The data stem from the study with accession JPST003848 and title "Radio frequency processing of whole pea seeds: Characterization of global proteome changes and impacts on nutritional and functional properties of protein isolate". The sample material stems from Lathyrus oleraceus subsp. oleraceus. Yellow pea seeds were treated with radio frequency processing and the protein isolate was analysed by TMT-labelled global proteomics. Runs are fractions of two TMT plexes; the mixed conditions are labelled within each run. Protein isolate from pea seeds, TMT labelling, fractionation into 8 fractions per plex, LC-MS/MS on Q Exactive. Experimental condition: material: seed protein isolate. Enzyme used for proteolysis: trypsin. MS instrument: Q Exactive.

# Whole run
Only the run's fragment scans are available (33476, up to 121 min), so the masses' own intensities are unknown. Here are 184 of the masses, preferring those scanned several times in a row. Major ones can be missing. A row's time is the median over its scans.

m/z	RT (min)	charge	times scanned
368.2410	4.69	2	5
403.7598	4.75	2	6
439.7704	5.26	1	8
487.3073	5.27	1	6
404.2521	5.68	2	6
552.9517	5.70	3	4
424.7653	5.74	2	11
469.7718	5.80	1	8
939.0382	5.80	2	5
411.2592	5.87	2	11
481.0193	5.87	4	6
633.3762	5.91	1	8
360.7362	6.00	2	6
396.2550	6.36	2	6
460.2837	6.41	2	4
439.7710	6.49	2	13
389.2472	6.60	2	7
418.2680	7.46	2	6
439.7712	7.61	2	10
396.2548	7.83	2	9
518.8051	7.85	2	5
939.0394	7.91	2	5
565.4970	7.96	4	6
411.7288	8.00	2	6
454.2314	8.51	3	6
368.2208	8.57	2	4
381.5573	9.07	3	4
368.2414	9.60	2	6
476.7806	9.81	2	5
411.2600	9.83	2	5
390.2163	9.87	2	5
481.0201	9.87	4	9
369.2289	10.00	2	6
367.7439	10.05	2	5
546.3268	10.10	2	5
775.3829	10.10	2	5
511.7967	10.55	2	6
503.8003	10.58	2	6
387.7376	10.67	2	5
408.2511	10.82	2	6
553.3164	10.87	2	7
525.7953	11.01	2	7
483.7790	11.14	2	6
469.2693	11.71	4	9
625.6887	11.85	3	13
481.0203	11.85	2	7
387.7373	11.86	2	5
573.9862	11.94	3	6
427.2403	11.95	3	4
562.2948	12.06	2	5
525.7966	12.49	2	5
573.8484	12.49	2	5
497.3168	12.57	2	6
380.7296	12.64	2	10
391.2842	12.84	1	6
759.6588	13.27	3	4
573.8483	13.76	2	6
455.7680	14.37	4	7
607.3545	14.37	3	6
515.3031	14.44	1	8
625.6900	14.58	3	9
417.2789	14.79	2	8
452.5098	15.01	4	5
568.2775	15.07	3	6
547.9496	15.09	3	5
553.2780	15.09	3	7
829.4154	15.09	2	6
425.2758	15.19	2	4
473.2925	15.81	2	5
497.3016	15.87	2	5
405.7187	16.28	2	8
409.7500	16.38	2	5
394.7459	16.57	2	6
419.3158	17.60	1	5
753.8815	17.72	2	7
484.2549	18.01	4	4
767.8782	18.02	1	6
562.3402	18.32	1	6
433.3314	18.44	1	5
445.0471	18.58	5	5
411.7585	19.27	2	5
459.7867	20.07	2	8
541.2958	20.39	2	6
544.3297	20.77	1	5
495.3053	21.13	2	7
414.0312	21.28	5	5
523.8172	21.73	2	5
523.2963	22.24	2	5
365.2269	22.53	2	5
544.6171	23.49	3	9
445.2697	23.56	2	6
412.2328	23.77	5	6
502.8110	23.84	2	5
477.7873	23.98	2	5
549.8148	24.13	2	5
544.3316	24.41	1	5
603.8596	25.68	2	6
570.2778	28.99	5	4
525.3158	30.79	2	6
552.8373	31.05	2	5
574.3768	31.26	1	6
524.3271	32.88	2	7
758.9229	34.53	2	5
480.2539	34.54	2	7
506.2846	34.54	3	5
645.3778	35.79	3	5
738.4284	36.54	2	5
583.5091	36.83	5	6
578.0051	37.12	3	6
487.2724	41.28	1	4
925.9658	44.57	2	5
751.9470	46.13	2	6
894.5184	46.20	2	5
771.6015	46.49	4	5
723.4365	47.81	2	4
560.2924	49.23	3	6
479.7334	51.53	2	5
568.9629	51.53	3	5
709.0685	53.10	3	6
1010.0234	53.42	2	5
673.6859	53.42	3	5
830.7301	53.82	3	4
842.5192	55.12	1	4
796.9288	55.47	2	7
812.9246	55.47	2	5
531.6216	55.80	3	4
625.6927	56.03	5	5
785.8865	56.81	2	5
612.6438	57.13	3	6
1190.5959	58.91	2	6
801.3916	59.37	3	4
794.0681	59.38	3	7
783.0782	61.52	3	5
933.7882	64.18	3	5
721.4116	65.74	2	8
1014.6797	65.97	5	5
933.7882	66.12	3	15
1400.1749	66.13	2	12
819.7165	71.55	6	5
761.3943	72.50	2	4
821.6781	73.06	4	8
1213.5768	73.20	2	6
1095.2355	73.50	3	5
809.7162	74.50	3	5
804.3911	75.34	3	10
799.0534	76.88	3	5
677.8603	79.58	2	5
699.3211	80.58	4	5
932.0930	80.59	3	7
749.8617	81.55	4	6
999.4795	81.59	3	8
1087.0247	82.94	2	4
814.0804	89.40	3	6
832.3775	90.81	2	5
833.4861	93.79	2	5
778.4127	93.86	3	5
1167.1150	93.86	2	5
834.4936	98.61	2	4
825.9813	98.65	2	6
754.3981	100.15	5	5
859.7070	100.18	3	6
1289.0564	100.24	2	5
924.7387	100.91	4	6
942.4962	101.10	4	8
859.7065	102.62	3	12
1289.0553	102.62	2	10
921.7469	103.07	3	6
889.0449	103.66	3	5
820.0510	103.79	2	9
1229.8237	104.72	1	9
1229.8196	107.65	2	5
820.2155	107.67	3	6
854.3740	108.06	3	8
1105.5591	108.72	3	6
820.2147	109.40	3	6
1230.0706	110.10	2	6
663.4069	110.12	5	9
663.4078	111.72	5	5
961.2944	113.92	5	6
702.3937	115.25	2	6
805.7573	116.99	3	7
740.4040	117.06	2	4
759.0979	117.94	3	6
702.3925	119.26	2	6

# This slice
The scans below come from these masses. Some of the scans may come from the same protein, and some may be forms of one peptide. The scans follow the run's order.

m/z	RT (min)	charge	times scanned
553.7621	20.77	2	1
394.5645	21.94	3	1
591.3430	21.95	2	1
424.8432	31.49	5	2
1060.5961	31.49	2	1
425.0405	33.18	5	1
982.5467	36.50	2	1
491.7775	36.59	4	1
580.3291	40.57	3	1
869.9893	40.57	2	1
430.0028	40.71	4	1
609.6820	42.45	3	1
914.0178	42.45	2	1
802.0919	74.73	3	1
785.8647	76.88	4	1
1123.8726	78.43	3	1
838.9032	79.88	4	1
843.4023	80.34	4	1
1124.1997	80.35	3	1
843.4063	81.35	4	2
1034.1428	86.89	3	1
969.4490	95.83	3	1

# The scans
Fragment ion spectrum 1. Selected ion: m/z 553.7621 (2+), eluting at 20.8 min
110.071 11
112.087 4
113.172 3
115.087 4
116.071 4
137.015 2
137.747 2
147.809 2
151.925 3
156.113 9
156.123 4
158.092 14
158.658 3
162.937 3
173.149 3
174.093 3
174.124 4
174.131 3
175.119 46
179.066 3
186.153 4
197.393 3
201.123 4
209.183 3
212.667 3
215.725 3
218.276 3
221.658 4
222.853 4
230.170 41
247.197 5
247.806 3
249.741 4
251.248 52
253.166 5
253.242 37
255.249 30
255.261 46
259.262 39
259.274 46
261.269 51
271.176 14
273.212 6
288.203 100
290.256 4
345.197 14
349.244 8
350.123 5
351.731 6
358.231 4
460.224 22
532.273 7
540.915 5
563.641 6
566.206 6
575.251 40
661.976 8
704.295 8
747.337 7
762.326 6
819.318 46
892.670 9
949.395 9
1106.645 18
Top candidate: [TMT6plex]-DDDEDLR - 99%
Ions assigned: [(112.09, "Imm-R-NH3"), (158.09, "y1-NH3"), (175.12, "y1"), (230.17, "cleaved tag"), (271.18, "y2-NH3"), (288.20, "y2"), (345.20, "b1"), (460.22, "b2"), (532.27, "y4"), (575.25, "b3"), (704.30, "b4"), (762.33, "y6"), (819.32, "b5")]

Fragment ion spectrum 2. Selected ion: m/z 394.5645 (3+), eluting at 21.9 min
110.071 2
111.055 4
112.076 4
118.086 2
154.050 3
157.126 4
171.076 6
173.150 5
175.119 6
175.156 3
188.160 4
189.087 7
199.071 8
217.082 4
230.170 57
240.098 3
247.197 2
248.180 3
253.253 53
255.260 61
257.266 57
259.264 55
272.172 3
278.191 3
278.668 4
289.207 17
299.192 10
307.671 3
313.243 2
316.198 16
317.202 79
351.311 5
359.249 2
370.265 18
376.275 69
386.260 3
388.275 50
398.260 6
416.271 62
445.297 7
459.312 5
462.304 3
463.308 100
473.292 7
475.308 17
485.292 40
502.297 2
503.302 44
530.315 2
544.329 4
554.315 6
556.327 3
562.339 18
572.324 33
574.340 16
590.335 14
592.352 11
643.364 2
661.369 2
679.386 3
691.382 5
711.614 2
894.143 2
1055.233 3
Top candidate: [TMT6plex]-SVSSESK[TMT6plex] - 99%
Ions assigned: [(189.09, "internal SE-CO"), (199.07, "internal SE-H2O"), (217.08, "internal SE"), (230.17, "cleaved tag"), (289.21, "a1"), (317.20, "b1"), (359.25, "y1-NH3"), (376.28, "y1"), (388.28, "a2"), (398.26, "b2-H2O"), (416.27, "b2"), (445.30, "y2-H2O"), (463.31, "y2"), (475.31, "a3"), (485.29, "b3-H2O"), (503.30, "b3"), (562.34, "a4"), (572.32, "b4-H2O"), (574.34, "y3-H2O"), (590.34, "b4"), (592.35, "y3"), (661.37, "y4-H2O"), (679.39, "y4")]

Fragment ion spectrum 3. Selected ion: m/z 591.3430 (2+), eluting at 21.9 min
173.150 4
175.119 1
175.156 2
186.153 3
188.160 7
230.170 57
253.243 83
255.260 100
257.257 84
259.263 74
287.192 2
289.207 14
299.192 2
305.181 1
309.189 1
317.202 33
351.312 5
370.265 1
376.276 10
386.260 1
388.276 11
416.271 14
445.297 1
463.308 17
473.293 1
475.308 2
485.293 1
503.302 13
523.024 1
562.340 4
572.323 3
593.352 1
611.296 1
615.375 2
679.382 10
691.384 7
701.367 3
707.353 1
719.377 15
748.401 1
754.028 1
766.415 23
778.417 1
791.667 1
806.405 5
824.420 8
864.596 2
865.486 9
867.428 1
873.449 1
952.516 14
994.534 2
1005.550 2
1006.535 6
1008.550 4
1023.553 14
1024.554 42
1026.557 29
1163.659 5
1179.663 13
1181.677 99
The same neutral mass as scan 2, in a different charge state and at about the same time. Recurring here: scan 2's b1, b2, b3, y1, y2 and y4.
Top candidate: [TMT6plex]-SVSSESK[TMT6plex] - 95%
Ions assigned: [(230.17, "cleaved tag"), (289.21, "a1"), (317.20, "b1"), (376.28, "y1"), (388.28, "a2"), (416.27, "b2"), (445.30, "y2-H2O"), (463.31, "y2"), (475.31, "a3"), (485.29, "b3-H2O"), (503.30, "b3"), (572.32, "b4-H2O"), (679.38, "y4"), (691.38, "a5"), (701.37, "b5-H2O"), (719.38, "b5"), (748.40, "y5-H2O"), (766.42, "y5"), (778.42, "a6"), (806.41, "b6"), (865.49, "y6"), (1181.68, "prec")]

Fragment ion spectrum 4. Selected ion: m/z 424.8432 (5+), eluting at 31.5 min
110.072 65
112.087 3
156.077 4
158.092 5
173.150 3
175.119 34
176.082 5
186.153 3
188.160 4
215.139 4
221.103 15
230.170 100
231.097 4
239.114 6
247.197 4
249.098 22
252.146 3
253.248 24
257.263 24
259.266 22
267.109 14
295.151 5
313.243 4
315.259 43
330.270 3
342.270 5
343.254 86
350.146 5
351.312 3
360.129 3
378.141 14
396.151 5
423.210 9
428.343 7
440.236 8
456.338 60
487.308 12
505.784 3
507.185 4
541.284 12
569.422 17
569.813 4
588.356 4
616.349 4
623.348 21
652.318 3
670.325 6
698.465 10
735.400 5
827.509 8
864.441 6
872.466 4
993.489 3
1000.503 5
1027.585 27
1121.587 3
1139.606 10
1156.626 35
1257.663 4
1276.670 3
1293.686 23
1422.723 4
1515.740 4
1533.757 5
Top candidate: [TMT6plex]-ILLEEHEK[TMT6plex]ETQHR - 99%
Ions assigned: [(110.07, "Imm-H"), (112.09, "Imm-R-NH3"), (158.09, "y1-NH3"), (175.12, "y1"), (230.17, "cleaved tag"), (231.10, "internal ET"), (239.11, "internal EH-CO"), (249.10, "internal EH-H2O"), (267.11, "internal EH"), (295.15, "y2-NH3"), (315.26, "a1"), (343.25, "b1"), (378.14, "internal EEH-H2O"), (396.15, "internal EEH"), (423.21, "y3-NH3"), (428.34, "a2"), (440.24, "y3"), (456.34, "b2"), (487.31, "internal EK[TMT6plex]"), (505.78, "y6-NH3 2+"), (541.28, "y4"), (569.42, "b3"), (569.81, "y7-H2O 2+"), (588.36, "internal K[TMT6plex]ET"), (616.35, "internal EK[TMT6plex]E"), (652.32, "y5-H2O"), (670.33, "y5"), (698.47, "b4"), (827.51, "b5"), (1027.59, "y6"), (1139.61, "y7-NH3"), (1156.63, "y7"), (1276.67, "y8-NH3"), (1293.69, "y8"), (1422.72, "y9"), (1533.76, "y10-H2O")]

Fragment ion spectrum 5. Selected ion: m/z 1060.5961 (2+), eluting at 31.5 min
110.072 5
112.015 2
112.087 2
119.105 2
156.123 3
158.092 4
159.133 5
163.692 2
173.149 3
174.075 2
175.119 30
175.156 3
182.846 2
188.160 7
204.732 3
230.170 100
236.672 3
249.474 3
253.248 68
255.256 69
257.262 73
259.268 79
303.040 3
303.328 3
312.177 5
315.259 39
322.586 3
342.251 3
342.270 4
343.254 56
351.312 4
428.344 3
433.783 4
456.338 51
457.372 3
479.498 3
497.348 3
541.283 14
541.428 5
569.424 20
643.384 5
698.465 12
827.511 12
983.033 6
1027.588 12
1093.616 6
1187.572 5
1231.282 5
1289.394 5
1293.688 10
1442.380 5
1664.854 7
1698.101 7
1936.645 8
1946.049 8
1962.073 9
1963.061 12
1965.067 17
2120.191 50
The same neutral mass as scan 4, in a different charge state and at about the same time. The peaks in common include that scan's b2, b3, b4, b5, y1, y4, y6 and y8.
Top candidate: [TMT6plex]-ILLEEHEK[TMT6plex]ETQHR - 99%
Ions assigned: [(110.07, "Imm-H"), (112.09, "Imm-R-NH3"), (158.09, "y1-NH3"), (175.12, "y1"), (230.17, "cleaved tag"), (312.18, "y2"), (315.26, "a1"), (343.25, "b1"), (428.34, "a2"), (456.34, "b2"), (541.28, "y4"), (541.43, "a3"), (569.42, "b3"), (698.47, "b4"), (827.51, "b5"), (1027.59, "y6"), (1093.62, "b7"), (1293.69, "y8"), (1664.85, "y11"), (2120.19, "prec")]

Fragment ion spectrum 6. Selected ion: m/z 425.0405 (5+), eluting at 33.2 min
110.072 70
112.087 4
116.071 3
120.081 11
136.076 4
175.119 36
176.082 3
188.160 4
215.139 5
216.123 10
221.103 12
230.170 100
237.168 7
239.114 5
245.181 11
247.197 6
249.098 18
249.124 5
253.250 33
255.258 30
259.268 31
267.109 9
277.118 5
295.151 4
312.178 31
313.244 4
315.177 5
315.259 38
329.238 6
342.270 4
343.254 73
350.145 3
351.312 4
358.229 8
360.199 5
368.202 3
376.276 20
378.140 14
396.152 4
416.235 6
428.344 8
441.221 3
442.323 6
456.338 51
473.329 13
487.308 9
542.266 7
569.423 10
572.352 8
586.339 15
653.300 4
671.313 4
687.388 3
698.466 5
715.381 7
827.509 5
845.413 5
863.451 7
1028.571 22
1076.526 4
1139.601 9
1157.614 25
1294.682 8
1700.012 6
Compared with scan 4, this peptide measures about 0.99 Da heavier. Shared peaks include scan 4's b1, b2, b3, b4, b5 and y1. Shifted by that mass: scan 4's y3 to 441.22, y4 to 542.27, y5 to 671.31, y6 to 1028.57, y7 to 1157.61.
Top candidate: [TMT6plex]-ILLEEHEK[TMT6plex]ETQ[Deamidated]HR - 99%
Ions assigned: [(110.07, "Imm-H"), (112.09, "Imm-R-NH3"), (175.12, "y1"), (230.17, "cleaved tag"), (239.11, "internal EH-CO"), (249.10, "internal EH-H2O"), (267.11, "internal EH"), (295.15, "y2-NH3"), (312.18, "y2"), (315.26, "a1"), (343.25, "b1"), (378.14, "internal EEH-H2O"), (396.15, "internal EEH"), (428.34, "a2"), (441.22, "y3"), (456.34, "b2"), (487.31, "internal EK[TMT6plex]"), (542.27, "y4"), (569.42, "b3"), (653.30, "y5-H2O"), (671.31, "y5"), (698.47, "b4"), (827.51, "b5"), (1028.57, "y6"), (1139.60, "y7-H2O"), (1157.61, "y7"), (1294.68, "y8")]

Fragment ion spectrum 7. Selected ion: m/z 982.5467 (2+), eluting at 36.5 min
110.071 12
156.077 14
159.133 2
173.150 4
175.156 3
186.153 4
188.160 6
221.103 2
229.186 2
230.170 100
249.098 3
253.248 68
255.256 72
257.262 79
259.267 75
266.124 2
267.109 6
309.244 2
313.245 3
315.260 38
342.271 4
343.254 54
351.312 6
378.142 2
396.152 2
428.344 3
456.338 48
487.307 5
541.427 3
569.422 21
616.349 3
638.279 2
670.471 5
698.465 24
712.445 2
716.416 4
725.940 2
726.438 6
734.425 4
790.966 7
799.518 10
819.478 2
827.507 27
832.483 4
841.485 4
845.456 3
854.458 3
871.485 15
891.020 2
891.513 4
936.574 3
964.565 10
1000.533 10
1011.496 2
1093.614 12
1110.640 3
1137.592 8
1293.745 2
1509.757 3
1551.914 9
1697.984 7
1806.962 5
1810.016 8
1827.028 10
Compared with scan 5, this peptide measures about 156.10 Da lighter. Recurring here: that scan's b1, b2, b3, b4, b5 and b7. Moved by the same mass: scan 5's y2 to 156.08 (y1 here), y6 to 871.49 (y5 here), y8 to 1137.59 (y7 here).
Top candidate: [TMT6plex]-ILLEEHEK[TMT6plex]ETQH - 98%
Ions assigned: [(110.07, "Imm-H"), (156.08, "y1"), (230.17, "cleaved tag"), (266.12, "y2-H2O"), (267.11, "y2-NH3"), (315.26, "a1"), (343.25, "b1"), (378.14, "internal EEH-H2O"), (396.15, "internal EEH"), (428.34, "a2"), (456.34, "b2"), (541.43, "a3"), (569.42, "b3"), (616.35, "internal EK[TMT6plex]E"), (670.47, "a4"), (698.47, "b4"), (716.42, "internal K[TMT6plex]ETQ"), (725.94, "b8 2+"), (799.52, "a5"), (827.51, "b5"), (854.46, "y5-NH3"), (871.49, "y5"), (936.57, "a6"), (964.57, "b6"), (1000.53, "y6"), (1093.61, "b7"), (1137.59, "y7")]

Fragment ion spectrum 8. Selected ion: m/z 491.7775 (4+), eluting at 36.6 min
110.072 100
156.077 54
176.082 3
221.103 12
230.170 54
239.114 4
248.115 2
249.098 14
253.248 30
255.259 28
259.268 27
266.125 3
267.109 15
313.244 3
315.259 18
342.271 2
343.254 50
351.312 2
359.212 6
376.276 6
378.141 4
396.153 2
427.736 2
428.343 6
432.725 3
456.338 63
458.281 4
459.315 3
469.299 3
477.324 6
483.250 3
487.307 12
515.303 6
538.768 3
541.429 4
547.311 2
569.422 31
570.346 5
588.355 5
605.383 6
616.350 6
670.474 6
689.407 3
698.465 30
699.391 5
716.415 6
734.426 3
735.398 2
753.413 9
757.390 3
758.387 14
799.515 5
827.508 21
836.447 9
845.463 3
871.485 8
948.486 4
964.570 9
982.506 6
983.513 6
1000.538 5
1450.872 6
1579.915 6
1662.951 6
The same neutral mass as scan 7, at another charge and at about the same time. The peaks in common include that scan's b2, b3, b4, b5, b6, y1, y5 and y6.
Top candidate: [TMT6plex]-ILLEEHEK[TMT6plex]ETQH - 99%
Ions assigned: [(110.07, "Imm-H"), (156.08, "y1"), (230.17, "cleaved tag"), (266.13, "y2-H2O"), (267.11, "y2-NH3"), (315.26, "a1"), (343.25, "b1"), (378.14, "internal EEH-H2O"), (396.15, "internal EEH"), (427.74, "y5-NH3 2+"), (428.34, "a2"), (456.34, "b2"), (459.32, "internal EK[TMT6plex]-CO"), (469.30, "internal EK[TMT6plex]-H2O"), (487.31, "internal EK[TMT6plex]"), (541.43, "a3"), (547.31, "b7 2+"), (569.42, "b3"), (570.35, "internal K[TMT6plex]ET-H2O"), (588.36, "internal K[TMT6plex]ET"), (616.35, "internal EK[TMT6plex]E"), (670.47, "a4"), (698.47, "b4"), (716.42, "internal K[TMT6plex]ETQ"), (753.41, "internal EHEK[TMT6plex]"), (799.52, "a5"), (827.51, "b5"), (871.49, "y5"), (964.57, "b6"), (982.51, "y6-H2O"), (983.51, "y6-H2O 13C"), (1000.54, "y6"), (1450.87, "b8"), (1579.92, "b9"), (1662.95, "b10-H2O")]

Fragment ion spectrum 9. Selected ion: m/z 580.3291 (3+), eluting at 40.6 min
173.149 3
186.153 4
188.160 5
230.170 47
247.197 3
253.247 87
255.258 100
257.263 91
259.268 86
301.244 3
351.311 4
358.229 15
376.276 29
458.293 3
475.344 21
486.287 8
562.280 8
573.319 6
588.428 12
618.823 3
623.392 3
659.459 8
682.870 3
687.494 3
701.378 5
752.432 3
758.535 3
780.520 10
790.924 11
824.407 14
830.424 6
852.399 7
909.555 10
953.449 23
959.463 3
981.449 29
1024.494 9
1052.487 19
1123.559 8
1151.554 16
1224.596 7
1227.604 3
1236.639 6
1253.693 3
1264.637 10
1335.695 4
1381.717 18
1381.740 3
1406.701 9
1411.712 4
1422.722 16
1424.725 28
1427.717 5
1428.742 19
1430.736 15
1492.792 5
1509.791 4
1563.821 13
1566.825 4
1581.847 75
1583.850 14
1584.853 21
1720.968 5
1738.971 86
Top candidate: [TMT6plex]-QQSQEEAVIVK[TMT6plex], carrying a sodium ion in place of a proton (+21.982 Da) at an undetermined site - 90%
Ions assigned: [(230.17, "cleaved tag"), (358.23, "b1"), (376.28, "y1"), (458.29, "a2"), (475.34, "y2"), (486.29, "b2"), (573.32, "b3"), (588.43, "y3"), (682.87, "y10-NH3 2+"), (687.49, "y4"), (701.38, "b4"), (758.54, "y5"), (830.42, "b5"), (909.56, "y6"), (953.45, "a6"), (981.45, "b6"), (1024.49, "a7"), (1052.49, "b7"), (1123.56, "a8"), (1151.55, "b8"), (1236.64, "a9"), (1253.69, "y9"), (1264.64, "b9"), (1381.74, "y10"), (1738.97, "prec")]

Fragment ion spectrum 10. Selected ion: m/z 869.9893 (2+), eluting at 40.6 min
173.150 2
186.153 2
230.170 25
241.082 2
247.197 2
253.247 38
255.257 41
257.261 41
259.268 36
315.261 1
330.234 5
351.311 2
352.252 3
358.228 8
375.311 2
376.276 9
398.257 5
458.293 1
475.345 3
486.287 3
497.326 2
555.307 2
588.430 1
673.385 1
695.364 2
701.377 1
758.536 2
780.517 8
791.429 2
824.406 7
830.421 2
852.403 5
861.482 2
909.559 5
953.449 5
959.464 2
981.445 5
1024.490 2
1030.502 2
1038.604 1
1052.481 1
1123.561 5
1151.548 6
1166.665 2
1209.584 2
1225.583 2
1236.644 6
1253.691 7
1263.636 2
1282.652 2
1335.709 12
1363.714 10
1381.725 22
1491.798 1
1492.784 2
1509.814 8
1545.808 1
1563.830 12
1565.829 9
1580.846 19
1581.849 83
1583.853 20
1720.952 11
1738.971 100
Same neutral mass as scan 9, in a different charge state and at about the same time. Recurring here: that scan's b7, b8, y1, y2, y3, y5, y6 and y9.
Top candidate: [TMT6plex]-QQSQEEAVIVK[TMT6plex] and a sodium ion in place of a proton (+21.982 Da), position not fixed by the fragments - 75%
Ions assigned: [(230.17, "cleaved tag"), (330.23, "a1"), (358.23, "b1"), (376.28, "y1"), (458.29, "a2"), (475.35, "y2"), (486.29, "b2"), (555.31, "b3-H2O"), (588.43, "y3"), (673.39, "a4"), (701.38, "b4"), (758.54, "y5"), (830.42, "b5"), (861.48, "prec-NH3 2+"), (909.56, "y6"), (953.45, "a6"), (981.45, "b6"), (1024.49, "a7"), (1038.60, "y7"), (1052.48, "b7"), (1123.56, "a8"), (1151.55, "b8"), (1166.67, "y8"), (1253.69, "y9"), (1335.71, "a10"), (1363.71, "b10"), (1738.97, "prec")]

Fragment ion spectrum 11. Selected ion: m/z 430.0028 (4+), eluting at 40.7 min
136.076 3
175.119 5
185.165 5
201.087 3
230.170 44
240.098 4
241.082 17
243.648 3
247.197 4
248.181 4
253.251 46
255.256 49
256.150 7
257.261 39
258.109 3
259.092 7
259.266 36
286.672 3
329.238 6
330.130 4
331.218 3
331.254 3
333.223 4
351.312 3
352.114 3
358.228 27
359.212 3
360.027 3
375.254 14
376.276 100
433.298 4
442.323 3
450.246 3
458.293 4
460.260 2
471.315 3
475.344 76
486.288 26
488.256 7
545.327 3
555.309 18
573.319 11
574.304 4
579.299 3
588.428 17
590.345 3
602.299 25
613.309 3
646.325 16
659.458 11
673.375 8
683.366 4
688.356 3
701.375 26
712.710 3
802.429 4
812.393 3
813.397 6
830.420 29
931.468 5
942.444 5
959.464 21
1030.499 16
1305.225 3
Compared with scan 9, the neutral mass is about 21.98 Da lighter. Shared peaks include scan 9's b1, b2, b3, b4, b5, y1, y2 and y3. Shifted by that mass: that scan's b6 to 959.46, b7 to 1030.50.
Top candidate: [TMT6plex]-QQSQEEAVIVK[TMT6plex] - 99%
Ions assigned: [(201.09, "internal EA"), (230.17, "cleaved tag"), (240.10, "internal QE-H2O"), (241.08, "internal EE-H2O"), (258.11, "internal QE"), (259.09, "internal EE"), (330.13, "internal EEA"), (358.23, "b1"), (376.28, "y1"), (458.29, "a2"), (475.34, "y2"), (486.29, "b2"), (545.33, "a3"), (555.31, "b3-H2O"), (573.32, "b3"), (588.43, "y3"), (683.37, "b4-H2O"), (701.38, "b4"), (802.43, "a5"), (813.40, "b5-NH3"), (830.42, "b5"), (931.47, "a6"), (942.44, "b6-NH3"), (959.46, "b6"), (1030.50, "b7")]

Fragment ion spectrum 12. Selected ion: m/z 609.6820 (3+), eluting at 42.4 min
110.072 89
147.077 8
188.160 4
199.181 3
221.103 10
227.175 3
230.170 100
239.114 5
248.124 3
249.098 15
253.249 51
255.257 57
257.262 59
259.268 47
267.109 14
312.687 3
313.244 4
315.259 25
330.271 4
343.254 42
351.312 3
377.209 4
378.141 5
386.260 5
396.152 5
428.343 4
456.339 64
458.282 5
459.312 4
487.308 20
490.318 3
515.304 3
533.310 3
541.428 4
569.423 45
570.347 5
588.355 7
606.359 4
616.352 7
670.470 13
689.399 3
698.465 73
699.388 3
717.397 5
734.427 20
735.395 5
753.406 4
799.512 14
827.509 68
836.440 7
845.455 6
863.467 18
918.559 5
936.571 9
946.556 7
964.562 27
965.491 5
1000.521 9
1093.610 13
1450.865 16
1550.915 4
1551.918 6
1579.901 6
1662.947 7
Against scan 7, the neutral mass is about 137.05 Da lighter. The peaks in common include that scan's b1, b2, b3, b4, b5, b6 and b7. Moved by the same mass: scan 7's y5 to 734.43 (y4 here), y6 to 863.47 (y5 here), y7 to 1000.52 (y6 here).
Top candidate: [TMT6plex]-ILLEEHEK[TMT6plex]ETQ - 99%
Ions assigned: [(110.07, "Imm-H"), (147.08, "y1"), (199.18, "internal LL-CO"), (227.18, "internal LL"), (230.17, "cleaved tag"), (239.11, "internal EH-CO"), (248.12, "y2"), (249.10, "internal EH-H2O"), (267.11, "internal EH"), (315.26, "a1"), (343.25, "b1"), (378.14, "internal EEH-H2O"), (396.15, "internal EEH"), (428.34, "a2"), (456.34, "b2"), (459.31, "internal EK[TMT6plex]-CO"), (487.31, "internal EK[TMT6plex]"), (541.43, "a3"), (569.42, "b3"), (570.35, "internal K[TMT6plex]ET-H2O"), (588.36, "internal K[TMT6plex]ET"), (616.35, "internal EK[TMT6plex]E"), (670.47, "a4"), (698.47, "b4"), (717.40, "y4-NH3"), (734.43, "y4"), (753.41, "internal EHEK[TMT6plex]"), (799.51, "a5"), (827.51, "b5"), (845.46, "y5-H2O"), (863.47, "y5"), (936.57, "a6"), (946.56, "b6-H2O"), (964.56, "b6"), (1000.52, "y6"), (1093.61, "b7"), (1450.87, "b8"), (1551.92, "a9"), (1579.90, "b9"), (1662.95, "b10-H2O")]

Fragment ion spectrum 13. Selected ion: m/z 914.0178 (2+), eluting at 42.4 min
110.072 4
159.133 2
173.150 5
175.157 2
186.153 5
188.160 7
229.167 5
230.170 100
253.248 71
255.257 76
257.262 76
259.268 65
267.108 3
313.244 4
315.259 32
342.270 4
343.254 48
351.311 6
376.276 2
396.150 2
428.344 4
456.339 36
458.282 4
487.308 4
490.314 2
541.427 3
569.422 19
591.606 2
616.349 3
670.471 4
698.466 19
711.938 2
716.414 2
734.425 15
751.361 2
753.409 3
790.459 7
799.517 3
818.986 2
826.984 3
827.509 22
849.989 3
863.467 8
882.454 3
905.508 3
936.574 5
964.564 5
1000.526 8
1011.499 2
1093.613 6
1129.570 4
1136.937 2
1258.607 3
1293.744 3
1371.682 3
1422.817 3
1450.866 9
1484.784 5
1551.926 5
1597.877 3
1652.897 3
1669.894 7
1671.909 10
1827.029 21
The same neutral mass as scan 12, at another charge and at about the same time. Shared peaks include scan 12's b4, b5, b6, b7, b8, y4, y5 and y6.
Top candidate: [TMT6plex]-ILLEEHEK[TMT6plex]ETQ - 99%
Ions assigned: [(110.07, "Imm-H"), (230.17, "cleaved tag"), (315.26, "a1"), (343.25, "b1"), (396.15, "internal EEH"), (428.34, "a2"), (456.34, "b2"), (541.43, "a3"), (569.42, "b3"), (616.35, "internal EK[TMT6plex]E"), (670.47, "a4"), (698.47, "b4"), (716.41, "y4-H2O"), (734.43, "y4"), (753.41, "internal EHEK[TMT6plex]"), (790.46, "b9 2+"), (799.52, "a5"), (827.51, "b5"), (863.47, "y5"), (905.51, "prec-NH3 2+"), (936.57, "a6"), (964.56, "b6"), (1000.53, "y6"), (1093.61, "b7"), (1129.57, "y7"), (1258.61, "y8"), (1450.87, "b8"), (1484.78, "y10"), (1827.03, "prec")]

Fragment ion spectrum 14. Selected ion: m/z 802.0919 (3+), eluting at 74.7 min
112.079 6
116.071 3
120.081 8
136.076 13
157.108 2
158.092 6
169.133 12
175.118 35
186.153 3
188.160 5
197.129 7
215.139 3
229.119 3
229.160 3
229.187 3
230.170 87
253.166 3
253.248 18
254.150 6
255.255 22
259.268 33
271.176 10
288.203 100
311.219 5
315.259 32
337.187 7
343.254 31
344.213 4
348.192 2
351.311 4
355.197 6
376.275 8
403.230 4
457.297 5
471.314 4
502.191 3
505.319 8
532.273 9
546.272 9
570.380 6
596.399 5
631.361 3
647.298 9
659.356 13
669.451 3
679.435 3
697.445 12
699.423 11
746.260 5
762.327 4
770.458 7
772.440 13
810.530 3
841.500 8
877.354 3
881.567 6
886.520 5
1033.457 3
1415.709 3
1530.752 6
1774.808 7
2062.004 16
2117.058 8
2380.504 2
Compared with scan 1, this peptide measures about 1297.74 Da heavier. Shared peaks include that scan's y1, y2, y4 and y6. Moved by the same mass: that scan's b5 to 2117.06 (b17 here).
Top candidate: [TMT6plex]-LPVGTIAYLVN[Deamidated]RDDDEDLR - 90%
Ions assigned: [(136.08, "Imm-Y"), (157.11, "y1-H2O"), (158.09, "y1-NH3"), (169.13, "internal PV-CO"), (175.12, "y1"), (197.13, "internal PV"), (215.14, "internal TI"), (229.12, "internal DL"), (230.17, "cleaved tag"), (254.15, "internal PVG"), (271.18, "y2-NH3"), (288.20, "y2"), (315.26, "a1"), (343.25, "b1"), (348.19, "internal IAY"), (355.20, "internal PVGT"), (403.23, "y3"), (502.19, "internal N[Deamidated]RDD"), (532.27, "y4"), (596.40, "b4"), (647.30, "y5"), (669.45, "a5"), (679.44, "b5-H2O"), (697.45, "b5"), (762.33, "y6"), (810.53, "b6"), (877.35, "y7"), (881.57, "b7"), (1033.46, "y8"), (2062.00, "y18"), (2117.06, "b17")]

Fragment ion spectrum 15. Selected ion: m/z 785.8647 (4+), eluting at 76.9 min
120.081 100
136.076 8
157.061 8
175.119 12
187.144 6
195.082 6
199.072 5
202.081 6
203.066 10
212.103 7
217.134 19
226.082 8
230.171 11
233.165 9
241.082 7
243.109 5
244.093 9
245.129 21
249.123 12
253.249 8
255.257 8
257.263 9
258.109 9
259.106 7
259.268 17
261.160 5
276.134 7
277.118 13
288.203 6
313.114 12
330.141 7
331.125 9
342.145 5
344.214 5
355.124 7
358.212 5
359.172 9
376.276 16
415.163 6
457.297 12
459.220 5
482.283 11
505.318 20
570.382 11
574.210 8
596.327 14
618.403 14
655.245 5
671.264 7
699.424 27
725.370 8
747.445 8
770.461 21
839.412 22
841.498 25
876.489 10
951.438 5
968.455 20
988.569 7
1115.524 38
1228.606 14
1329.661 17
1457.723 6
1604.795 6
Top candidate: SDQENPFIFESNQFQTLFENENGHIR - 99%
Ions assigned: [(120.08, "Imm-F"), (175.12, "y1"), (202.08, "internal SN"), (203.07, "b2"), (212.10, "internal NP"), (217.13, "internal PF-CO"), (233.17, "internal FI-CO"), (243.11, "internal NQ"), (244.09, "internal DQ"), (245.13, "internal PF"), (249.12, "internal FE-CO"), (258.11, "internal QE"), (259.11, "internal FE-H2O"), (261.16, "internal FI"), (276.13, "internal QF"), (277.12, "internal FE"), (288.20, "y2"), (313.11, "b3-H2O"), (330.14, "internal SNQ"), (331.13, "b3"), (358.21, "internal PFI"), (359.17, "internal NPF"), (482.28, "y4"), (574.21, "b5"), (596.33, "y5"), (671.26, "b6"), (725.37, "y6"), (839.41, "y7"), (968.46, "y8"), (1115.52, "y9"), (1228.61, "y10"), (1329.66, "y11"), (1457.72, "y12"), (1604.80, "y13")]

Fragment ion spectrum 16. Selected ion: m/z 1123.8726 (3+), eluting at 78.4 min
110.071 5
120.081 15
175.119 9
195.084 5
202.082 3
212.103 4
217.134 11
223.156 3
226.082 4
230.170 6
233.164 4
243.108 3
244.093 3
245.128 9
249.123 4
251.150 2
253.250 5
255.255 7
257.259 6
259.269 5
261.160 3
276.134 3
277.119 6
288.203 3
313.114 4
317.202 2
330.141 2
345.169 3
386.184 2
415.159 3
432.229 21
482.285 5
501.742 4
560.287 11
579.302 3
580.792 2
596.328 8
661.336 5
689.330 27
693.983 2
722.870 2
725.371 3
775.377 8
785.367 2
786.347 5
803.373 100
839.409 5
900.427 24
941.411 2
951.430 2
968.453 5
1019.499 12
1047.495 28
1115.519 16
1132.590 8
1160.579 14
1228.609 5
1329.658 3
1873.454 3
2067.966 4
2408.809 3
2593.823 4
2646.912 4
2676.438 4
Relative to scan 15, this peptide measures about 229.17 Da heavier. The peaks in common include that scan's y4, y5, y6, y7, y8, y9, y10 and y11. Moved by the same mass: that scan's b2 to 432.23, b3 to 560.29, b5 to 803.37, b6 to 900.43.
Top candidate: [TMT6plex]-SDQENPFIFESNQFQTLFENENGHIR - 99%
Ions assigned: [(110.07, "Imm-H"), (120.08, "Imm-F"), (175.12, "y1"), (202.08, "internal SN"), (212.10, "internal NP"), (217.13, "internal PF-CO"), (223.16, "internal HI-CO"), (230.17, "cleaved tag"), (233.16, "internal FI-CO"), (243.11, "internal NQ"), (244.09, "internal DQ"), (245.13, "internal PF"), (249.12, "internal FE-CO"), (251.15, "internal HI"), (261.16, "internal FI"), (276.13, "internal QF"), (277.12, "internal FE"), (288.20, "y2"), (317.20, "b1"), (330.14, "internal SNQ"), (415.16, "internal NENG"), (432.23, "b2"), (482.29, "y4"), (560.29, "b3"), (579.30, "y5-NH3"), (596.33, "y5"), (661.34, "a4"), (689.33, "b4"), (725.37, "y6"), (775.38, "a5"), (785.37, "b5-H2O"), (786.35, "b5-NH3"), (803.37, "b5"), (839.41, "y7"), (900.43, "b6"), (951.43, "y8-NH3"), (968.45, "y8"), (1019.50, "a7"), (1047.50, "b7"), (1115.52, "y9"), (1132.59, "a8"), (1160.58, "b8"), (1228.61, "y10"), (1329.66, "y11")]

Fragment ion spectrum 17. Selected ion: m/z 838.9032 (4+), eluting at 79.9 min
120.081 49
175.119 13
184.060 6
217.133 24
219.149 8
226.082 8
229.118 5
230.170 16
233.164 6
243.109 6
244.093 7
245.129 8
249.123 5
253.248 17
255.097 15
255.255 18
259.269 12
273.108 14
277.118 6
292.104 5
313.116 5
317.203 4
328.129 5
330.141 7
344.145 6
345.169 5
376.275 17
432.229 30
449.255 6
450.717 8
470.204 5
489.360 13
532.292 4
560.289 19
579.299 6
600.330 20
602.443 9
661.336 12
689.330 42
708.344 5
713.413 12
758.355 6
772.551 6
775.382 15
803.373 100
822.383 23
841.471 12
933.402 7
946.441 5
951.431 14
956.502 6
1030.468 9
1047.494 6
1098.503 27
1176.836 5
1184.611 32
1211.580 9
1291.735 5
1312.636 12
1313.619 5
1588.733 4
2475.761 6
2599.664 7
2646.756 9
Compared with scan 16, the neutral mass is about 17.01 Da lighter. Recurring here: scan 16's b1, b2, b3, b4, b5, b7 and y1. Shifted by that mass: scan 16's y6 to 708.34, y7 to 822.38, y8 to 951.43, y9 to 1098.50, y10 to 1211.58.
Top candidate: [TMT6plex]-SDQENPFIFESNQFQTLFENEN[Ammonia-loss]GHIR - 65%; else [TMT6plex]-SDQENPFIFESNQFQTLFEN[Ammonia-loss]ENGHIR - 5%
Ions assigned (first sequence): [(120.08, "Imm-F"), (175.12, "y1"), (217.13, "internal PF-CO"), (230.17, "cleaved tag"), (243.11, "internal NQ"), (244.09, "internal DQ"), (245.13, "internal PF"), (249.12, "internal FE-CO"), (277.12, "internal FE"), (292.10, "internal N[Ammonia-loss]GH"), (317.20, "b1"), (330.14, "internal SNQ"), (432.23, "b2"), (532.29, "a3"), (560.29, "b3"), (579.30, "y5"), (661.34, "a4"), (689.33, "b4"), (708.34, "y6"), (775.38, "a5"), (803.37, "b5"), (822.38, "y7"), (951.43, "y8"), (1030.47, "b7-NH3"), (1047.49, "b7"), (1098.50, "y9"), (1211.58, "y10"), (1312.64, "y11")]

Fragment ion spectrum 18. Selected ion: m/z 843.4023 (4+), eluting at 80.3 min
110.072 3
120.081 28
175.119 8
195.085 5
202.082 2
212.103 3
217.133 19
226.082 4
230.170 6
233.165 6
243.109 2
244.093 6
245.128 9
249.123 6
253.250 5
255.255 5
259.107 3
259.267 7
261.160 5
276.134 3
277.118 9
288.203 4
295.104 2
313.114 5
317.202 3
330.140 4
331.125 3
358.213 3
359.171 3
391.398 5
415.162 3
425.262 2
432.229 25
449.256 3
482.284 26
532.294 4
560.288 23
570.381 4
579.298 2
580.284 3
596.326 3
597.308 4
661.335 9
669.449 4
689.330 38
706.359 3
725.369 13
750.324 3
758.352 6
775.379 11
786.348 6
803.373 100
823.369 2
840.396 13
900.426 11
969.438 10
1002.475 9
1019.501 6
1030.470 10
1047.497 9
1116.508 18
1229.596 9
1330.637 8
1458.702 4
Compared with scan 16, the neutral mass is about 0.98 Da heavier. Recurring here: that scan's b5, b6, b7, y1, y2, y4, y5 and y6. Moved by the same mass: that scan's y7 to 840.40, y8 to 969.44, y9 to 1116.51, y10 to 1229.60, y11 to 1330.64.
Top candidate: [TMT6plex]-SDQENPFIFESNQFQTLFEN[Deamidated]ENGHIR - 60%; else [TMT6plex]-SDQENPFIFESNQFQTLFENEN[Deamidated]GHIR - 35%
Ions assigned (first sequence): [(110.07, "Imm-H"), (120.08, "Imm-F"), (175.12, "y1"), (202.08, "internal SN"), (212.10, "internal NP"), (217.13, "internal PF-CO"), (230.17, "cleaved tag"), (233.17, "internal FI-CO"), (243.11, "internal NQ"), (244.09, "internal DQ"), (245.13, "internal PF"), (249.12, "internal FE-CO"), (259.11, "internal FE-H2O"), (261.16, "internal FI"), (276.13, "internal QF"), (277.12, "internal FE"), (288.20, "y2"), (313.11, "internal ESN-H2O"), (317.20, "b1"), (330.14, "internal SNQ"), (331.13, "internal ESN"), (358.21, "internal PFI"), (359.17, "internal NPF"), (425.26, "y3"), (432.23, "b2"), (482.28, "y4"), (532.29, "a3"), (560.29, "b3"), (579.30, "y5-NH3"), (596.33, "y5"), (661.34, "a4"), (689.33, "b4"), (725.37, "y6"), (775.38, "a5"), (786.35, "b5-NH3"), (803.37, "b5"), (823.37, "y7-NH3"), (840.40, "y7"), (900.43, "b6"), (969.44, "y8"), (1019.50, "a7"), (1030.47, "b7-NH3"), (1047.50, "b7"), (1116.51, "y9"), (1229.60, "y10"), (1330.64, "y11"), (1458.70, "y12")]

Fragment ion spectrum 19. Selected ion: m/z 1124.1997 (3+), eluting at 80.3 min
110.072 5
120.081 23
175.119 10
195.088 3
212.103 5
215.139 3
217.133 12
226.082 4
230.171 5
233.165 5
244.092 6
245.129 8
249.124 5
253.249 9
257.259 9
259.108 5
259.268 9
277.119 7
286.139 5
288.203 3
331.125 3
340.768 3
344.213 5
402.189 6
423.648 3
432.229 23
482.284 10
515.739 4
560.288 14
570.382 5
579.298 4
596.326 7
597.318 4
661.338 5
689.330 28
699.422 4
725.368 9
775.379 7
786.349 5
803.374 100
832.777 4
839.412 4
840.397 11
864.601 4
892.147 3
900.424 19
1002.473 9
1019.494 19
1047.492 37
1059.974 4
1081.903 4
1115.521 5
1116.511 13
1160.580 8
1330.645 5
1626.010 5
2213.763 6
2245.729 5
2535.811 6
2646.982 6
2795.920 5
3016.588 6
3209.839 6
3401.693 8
Relative to scan 16, the neutral mass is about 0.98 Da heavier. Shared peaks include scan 16's b6, b7, b8, y1, y2, y4, y5 and y6. Moved by the same mass: scan 16's y7 to 840.40, y9 to 1116.51, y11 to 1330.65.
Top candidate: [TMT6plex]-SDQENPFIFESNQFQTLFEN[Deamidated]ENGHIR - 90%
Ions assigned: [(110.07, "Imm-H"), (120.08, "Imm-F"), (175.12, "y1"), (195.09, "internal GH"), (212.10, "internal NP"), (215.14, "internal TL"), (217.13, "internal PF-CO"), (230.17, "cleaved tag"), (244.09, "internal DQ"), (245.13, "internal PF"), (249.12, "internal FE-CO"), (259.11, "internal FE-H2O"), (277.12, "internal FE"), (288.20, "y2"), (331.13, "internal ESN"), (432.23, "b2"), (482.28, "y4"), (560.29, "b3"), (579.30, "y5-NH3"), (596.33, "y5"), (661.34, "a4"), (689.33, "b4"), (725.37, "y6"), (775.38, "a5"), (786.35, "b5-NH3"), (803.37, "b5"), (840.40, "y7"), (900.42, "b6"), (1019.49, "a7"), (1047.49, "b7"), (1116.51, "y9"), (1160.58, "b8"), (1330.65, "y11")]

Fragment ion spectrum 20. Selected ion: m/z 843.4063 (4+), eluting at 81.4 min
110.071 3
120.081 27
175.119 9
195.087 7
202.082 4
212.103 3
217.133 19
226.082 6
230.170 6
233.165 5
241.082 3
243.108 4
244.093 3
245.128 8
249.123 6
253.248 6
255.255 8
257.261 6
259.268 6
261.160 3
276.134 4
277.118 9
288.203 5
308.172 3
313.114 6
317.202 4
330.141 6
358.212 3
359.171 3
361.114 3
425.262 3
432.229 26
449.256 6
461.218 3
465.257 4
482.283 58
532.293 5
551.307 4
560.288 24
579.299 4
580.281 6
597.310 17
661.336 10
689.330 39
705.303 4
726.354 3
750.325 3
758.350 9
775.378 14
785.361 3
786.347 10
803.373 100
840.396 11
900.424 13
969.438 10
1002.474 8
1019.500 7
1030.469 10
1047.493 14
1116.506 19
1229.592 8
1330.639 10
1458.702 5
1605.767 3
Same neutral mass as scan 19, in a different charge state. A modification may sit on another residue here, which would move the fragments between the two sites. Recurring here: scan 19's b6, b7, y1, y2, y4, y7, y9 and y11.
Top candidate: [TMT6plex]-SDQENPFIFESNQFQTLFENEN[Deamidated]GHIR - 99%
Ions assigned: [(110.07, "Imm-H"), (120.08, "Imm-F"), (175.12, "y1"), (195.09, "internal GH"), (202.08, "internal SN"), (212.10, "internal NP"), (217.13, "internal PF-CO"), (230.17, "cleaved tag"), (233.17, "internal FI-CO"), (243.11, "internal NQ"), (244.09, "internal DQ"), (245.13, "internal PF"), (249.12, "internal FE-CO"), (261.16, "internal FI"), (276.13, "internal QF"), (277.12, "internal FE"), (288.20, "y2"), (308.17, "internal GHI"), (317.20, "b1"), (330.14, "internal SNQ"), (358.21, "internal PFI"), (359.17, "internal NPF"), (425.26, "y3"), (432.23, "b2"), (465.26, "y4-NH3"), (482.28, "y4"), (532.29, "a3"), (560.29, "b3"), (580.28, "y5-NH3"), (597.31, "y5"), (661.34, "a4"), (689.33, "b4"), (726.35, "y6"), (775.38, "a5"), (785.36, "b5-H2O"), (786.35, "b5-NH3"), (803.37, "b5"), (840.40, "y7"), (900.42, "b6"), (969.44, "y8"), (1019.50, "a7"), (1030.47, "b7-NH3"), (1047.49, "b7"), (1116.51, "y9"), (1229.59, "y10"), (1330.64, "y11"), (1458.70, "y12"), (1605.77, "y13")]

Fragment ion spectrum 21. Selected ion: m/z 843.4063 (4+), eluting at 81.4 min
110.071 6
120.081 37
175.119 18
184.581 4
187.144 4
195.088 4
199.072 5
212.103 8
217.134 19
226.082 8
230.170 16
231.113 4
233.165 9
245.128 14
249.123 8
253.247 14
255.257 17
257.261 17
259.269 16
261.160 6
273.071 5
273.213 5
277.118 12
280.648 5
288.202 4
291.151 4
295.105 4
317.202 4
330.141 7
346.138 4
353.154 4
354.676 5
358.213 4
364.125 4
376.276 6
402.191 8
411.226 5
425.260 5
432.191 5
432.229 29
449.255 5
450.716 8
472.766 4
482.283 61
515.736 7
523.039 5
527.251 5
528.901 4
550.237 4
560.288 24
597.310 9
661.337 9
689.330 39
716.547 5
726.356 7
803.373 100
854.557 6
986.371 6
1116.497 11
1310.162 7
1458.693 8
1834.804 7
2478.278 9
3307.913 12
The same precursor as scan 20 and at about the same time. The peaks in common include scan 20's y1, y2, y3, y4, y5, y6, y9 and y12.
Top candidate: [TMT6plex]-SDQENPFIFESNQFQTLFENEN[Deamidated]GHIR - 99%
Ions assigned: [(110.07, "Imm-H"), (120.08, "Imm-F"), (175.12, "y1"), (195.09, "internal GH"), (212.10, "internal NP"), (217.13, "internal PF-CO"), (230.17, "cleaved tag"), (233.17, "internal FI-CO"), (245.13, "internal PF"), (249.12, "internal FE-CO"), (261.16, "internal FI"), (277.12, "internal FE"), (288.20, "y2"), (317.20, "b1"), (330.14, "internal SNQ"), (354.68, "y6-H2O 2+"), (358.21, "internal PFI"), (425.26, "y3"), (432.23, "b2"), (482.28, "y4"), (560.29, "b3"), (597.31, "y5"), (661.34, "a4"), (689.33, "b4"), (726.36, "y6"), (803.37, "b5"), (1116.50, "y9"), (1458.69, "y12")]

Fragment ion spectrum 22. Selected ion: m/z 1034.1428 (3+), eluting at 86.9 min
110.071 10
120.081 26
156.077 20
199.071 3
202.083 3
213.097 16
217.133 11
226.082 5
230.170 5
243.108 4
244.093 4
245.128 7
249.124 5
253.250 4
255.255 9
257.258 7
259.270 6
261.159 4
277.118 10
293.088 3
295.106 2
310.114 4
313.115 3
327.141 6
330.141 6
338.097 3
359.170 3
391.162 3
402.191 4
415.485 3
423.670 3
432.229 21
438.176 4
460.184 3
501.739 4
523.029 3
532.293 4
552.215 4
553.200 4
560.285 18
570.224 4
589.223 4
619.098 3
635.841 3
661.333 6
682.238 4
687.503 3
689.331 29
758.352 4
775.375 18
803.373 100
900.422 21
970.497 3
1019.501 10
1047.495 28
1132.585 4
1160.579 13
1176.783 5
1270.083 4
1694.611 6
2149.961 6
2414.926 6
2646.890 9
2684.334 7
Relative to scan 16, this peptide measures about 269.19 Da lighter. Recurring here: that scan's b2, b3, b4, b5, b6, b7 and b8. Moved by the same mass: scan 16's y4 to 213.10 (y2 here), y5 to 327.14 (y3 here), y7 to 570.22 (y5 here).
Top candidate: [TMT6plex]-SDQENPFIFESNQFQTLFENENGH - 99%
Ions assigned: [(110.07, "Imm-H"), (120.08, "Imm-F"), (156.08, "y1"), (202.08, "internal SN"), (213.10, "y2"), (217.13, "internal PF-CO"), (230.17, "cleaved tag"), (243.11, "internal NQ"), (244.09, "internal DQ"), (245.13, "internal PF"), (249.12, "internal FE-CO"), (261.16, "internal FI"), (277.12, "internal FE"), (310.11, "y3-NH3"), (327.14, "y3"), (330.14, "internal SNQ"), (359.17, "internal NPF"), (391.16, "internal FEN"), (423.67, "y7 2+"), (432.23, "b2"), (438.18, "y4-H2O"), (532.29, "a3"), (552.22, "y5-H2O"), (553.20, "y5-NH3"), (560.29, "b3"), (570.22, "y5"), (661.33, "a4"), (682.24, "y6-NH3"), (689.33, "b4"), (775.38, "a5"), (803.37, "b5"), (900.42, "b6"), (1019.50, "a7"), (1047.50, "b7"), (1132.59, "a8"), (1160.58, "b8")]

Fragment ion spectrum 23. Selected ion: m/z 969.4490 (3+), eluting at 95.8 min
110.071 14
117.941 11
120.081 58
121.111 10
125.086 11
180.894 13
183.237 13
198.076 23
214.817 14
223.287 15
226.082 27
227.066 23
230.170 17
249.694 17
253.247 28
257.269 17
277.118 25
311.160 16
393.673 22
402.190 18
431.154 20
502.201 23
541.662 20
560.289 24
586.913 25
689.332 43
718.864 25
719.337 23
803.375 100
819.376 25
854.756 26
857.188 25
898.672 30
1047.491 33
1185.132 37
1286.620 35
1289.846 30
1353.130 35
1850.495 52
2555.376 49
Compared with scan 22, this peptide measures about 194.08 Da lighter. Recurring here: scan 22's b3, b4, b5 and b7.
Top candidate: [TMT6plex]-SDQENPFIFESNQFQTLFENEN - 60%
Ions assigned: [(120.08, "Imm-F"), (230.17, "cleaved tag"), (560.29, "b3"), (689.33, "b4"), (803.38, "b5"), (1047.49, "b7")]

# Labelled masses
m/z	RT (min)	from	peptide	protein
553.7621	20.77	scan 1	[TMT6plex]-DDDEDLR	Cupin type-1 domain-containing protein (A0A9D4X1R0)
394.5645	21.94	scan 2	[TMT6plex]-SVSSESK[TMT6plex]	Cupin type-1 domain-containing protein (A0A9D4X1R0)
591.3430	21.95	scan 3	[TMT6plex]-SVSSESK[TMT6plex]	Cupin type-1 domain-containing protein (A0A9D4X1R0)
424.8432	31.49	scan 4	[TMT6plex]-ILLEEHEK[TMT6plex]ETQHR	Cupin type-1 domain-containing protein (A0A9D4X1R0)
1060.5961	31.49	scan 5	[TMT6plex]-ILLEEHEK[TMT6plex]ETQHR	Cupin type-1 domain-containing protein (A0A9D4X1R0)
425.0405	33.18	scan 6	[TMT6plex]-ILLEEHEK[TMT6plex]ETQ[Deamidated]HR	Cupin type-1 domain-containing protein (A0A9D4X1R0)
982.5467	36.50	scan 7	[TMT6plex]-ILLEEHEK[TMT6plex]ETQH	Cupin type-1 domain-containing protein (A0A9D4X1R0)
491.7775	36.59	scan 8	[TMT6plex]-ILLEEHEK[TMT6plex]ETQH	Cupin type-1 domain-containing protein (A0A9D4X1R0)
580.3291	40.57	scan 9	[TMT6plex]-QQSQEEAVIVK[TMT6plex] plus a sodium ion in place of a proton (+21.982 Da), site not determined	Cupin type-1 domain-containing protein (A0A9D4X1R0)
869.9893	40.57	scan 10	[TMT6plex]-QQSQEEAVIVK[TMT6plex] and a sodium ion in place of a proton (+21.982 Da), position not fixed by the fragments (uncertain)	Cupin type-1 domain-containing protein (A0A9D4X1R0), if the peptide is right
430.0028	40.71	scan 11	[TMT6plex]-QQSQEEAVIVK[TMT6plex]	Cupin type-1 domain-containing protein (A0A9D4X1R0)
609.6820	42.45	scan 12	[TMT6plex]-ILLEEHEK[TMT6plex]ETQ	Cupin type-1 domain-containing protein (A0A9D4X1R0)
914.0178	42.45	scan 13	[TMT6plex]-ILLEEHEK[TMT6plex]ETQ	Cupin type-1 domain-containing protein (A0A9D4X1R0)
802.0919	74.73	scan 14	[TMT6plex]-LPVGTIAYLVN[Deamidated]RDDDEDLR	Cupin type-1 domain-containing protein (A0A9D4X1R0)
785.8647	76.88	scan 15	SDQENPFIFESNQFQTLFENENGHIR	Cupin type-1 domain-containing protein (A0A9D4X1R0)
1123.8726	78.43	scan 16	[TMT6plex]-SDQENPFIFESNQFQTLFENENGHIR	Cupin type-1 domain-containing protein (A0A9D4X1R0)
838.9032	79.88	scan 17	[TMT6plex]-SDQENPFIFESNQFQTLFENEN[Ammonia-loss]GHIR (uncertain)	Cupin type-1 domain-containing protein (A0A9D4X1R0), if the peptide is right
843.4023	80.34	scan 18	[TMT6plex]-SDQENPFIFESNQFQTLFEN[Deamidated]ENGHIR (site uncertain)	Cupin type-1 domain-containing protein (A0A9D4X1R0)
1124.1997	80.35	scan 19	[TMT6plex]-SDQENPFIFESNQFQTLFEN[Deamidated]ENGHIR	Cupin type-1 domain-containing protein (A0A9D4X1R0)
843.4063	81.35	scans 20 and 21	[TMT6plex]-SDQENPFIFESNQFQTLFENEN[Deamidated]GHIR	Cupin type-1 domain-containing protein (A0A9D4X1R0)
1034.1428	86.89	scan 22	[TMT6plex]-SDQENPFIFESNQFQTLFENENGH	Cupin type-1 domain-containing protein (A0A9D4X1R0)
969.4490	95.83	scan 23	[TMT6plex]-SDQENPFIFESNQFQTLFENEN (uncertain)	Cupin type-1 domain-containing protein (A0A9D4X1R0), if the peptide is right

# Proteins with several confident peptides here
- Scans 1, 2, 3, 4, 5, 6, 7, 8, 9, 11, 12, 13, 14, 15, 16, 18, 19, 20, 21 and 22: 9 peptides of Cupin type-1 domain-containing protein (KIW84_056028, A0A9D4X1R0). These scans cover residues 30-55, 127-145, 196-208, 216-226 and 246-252 of its 463 residues. Scans 10, 17 and 23 may belong here too.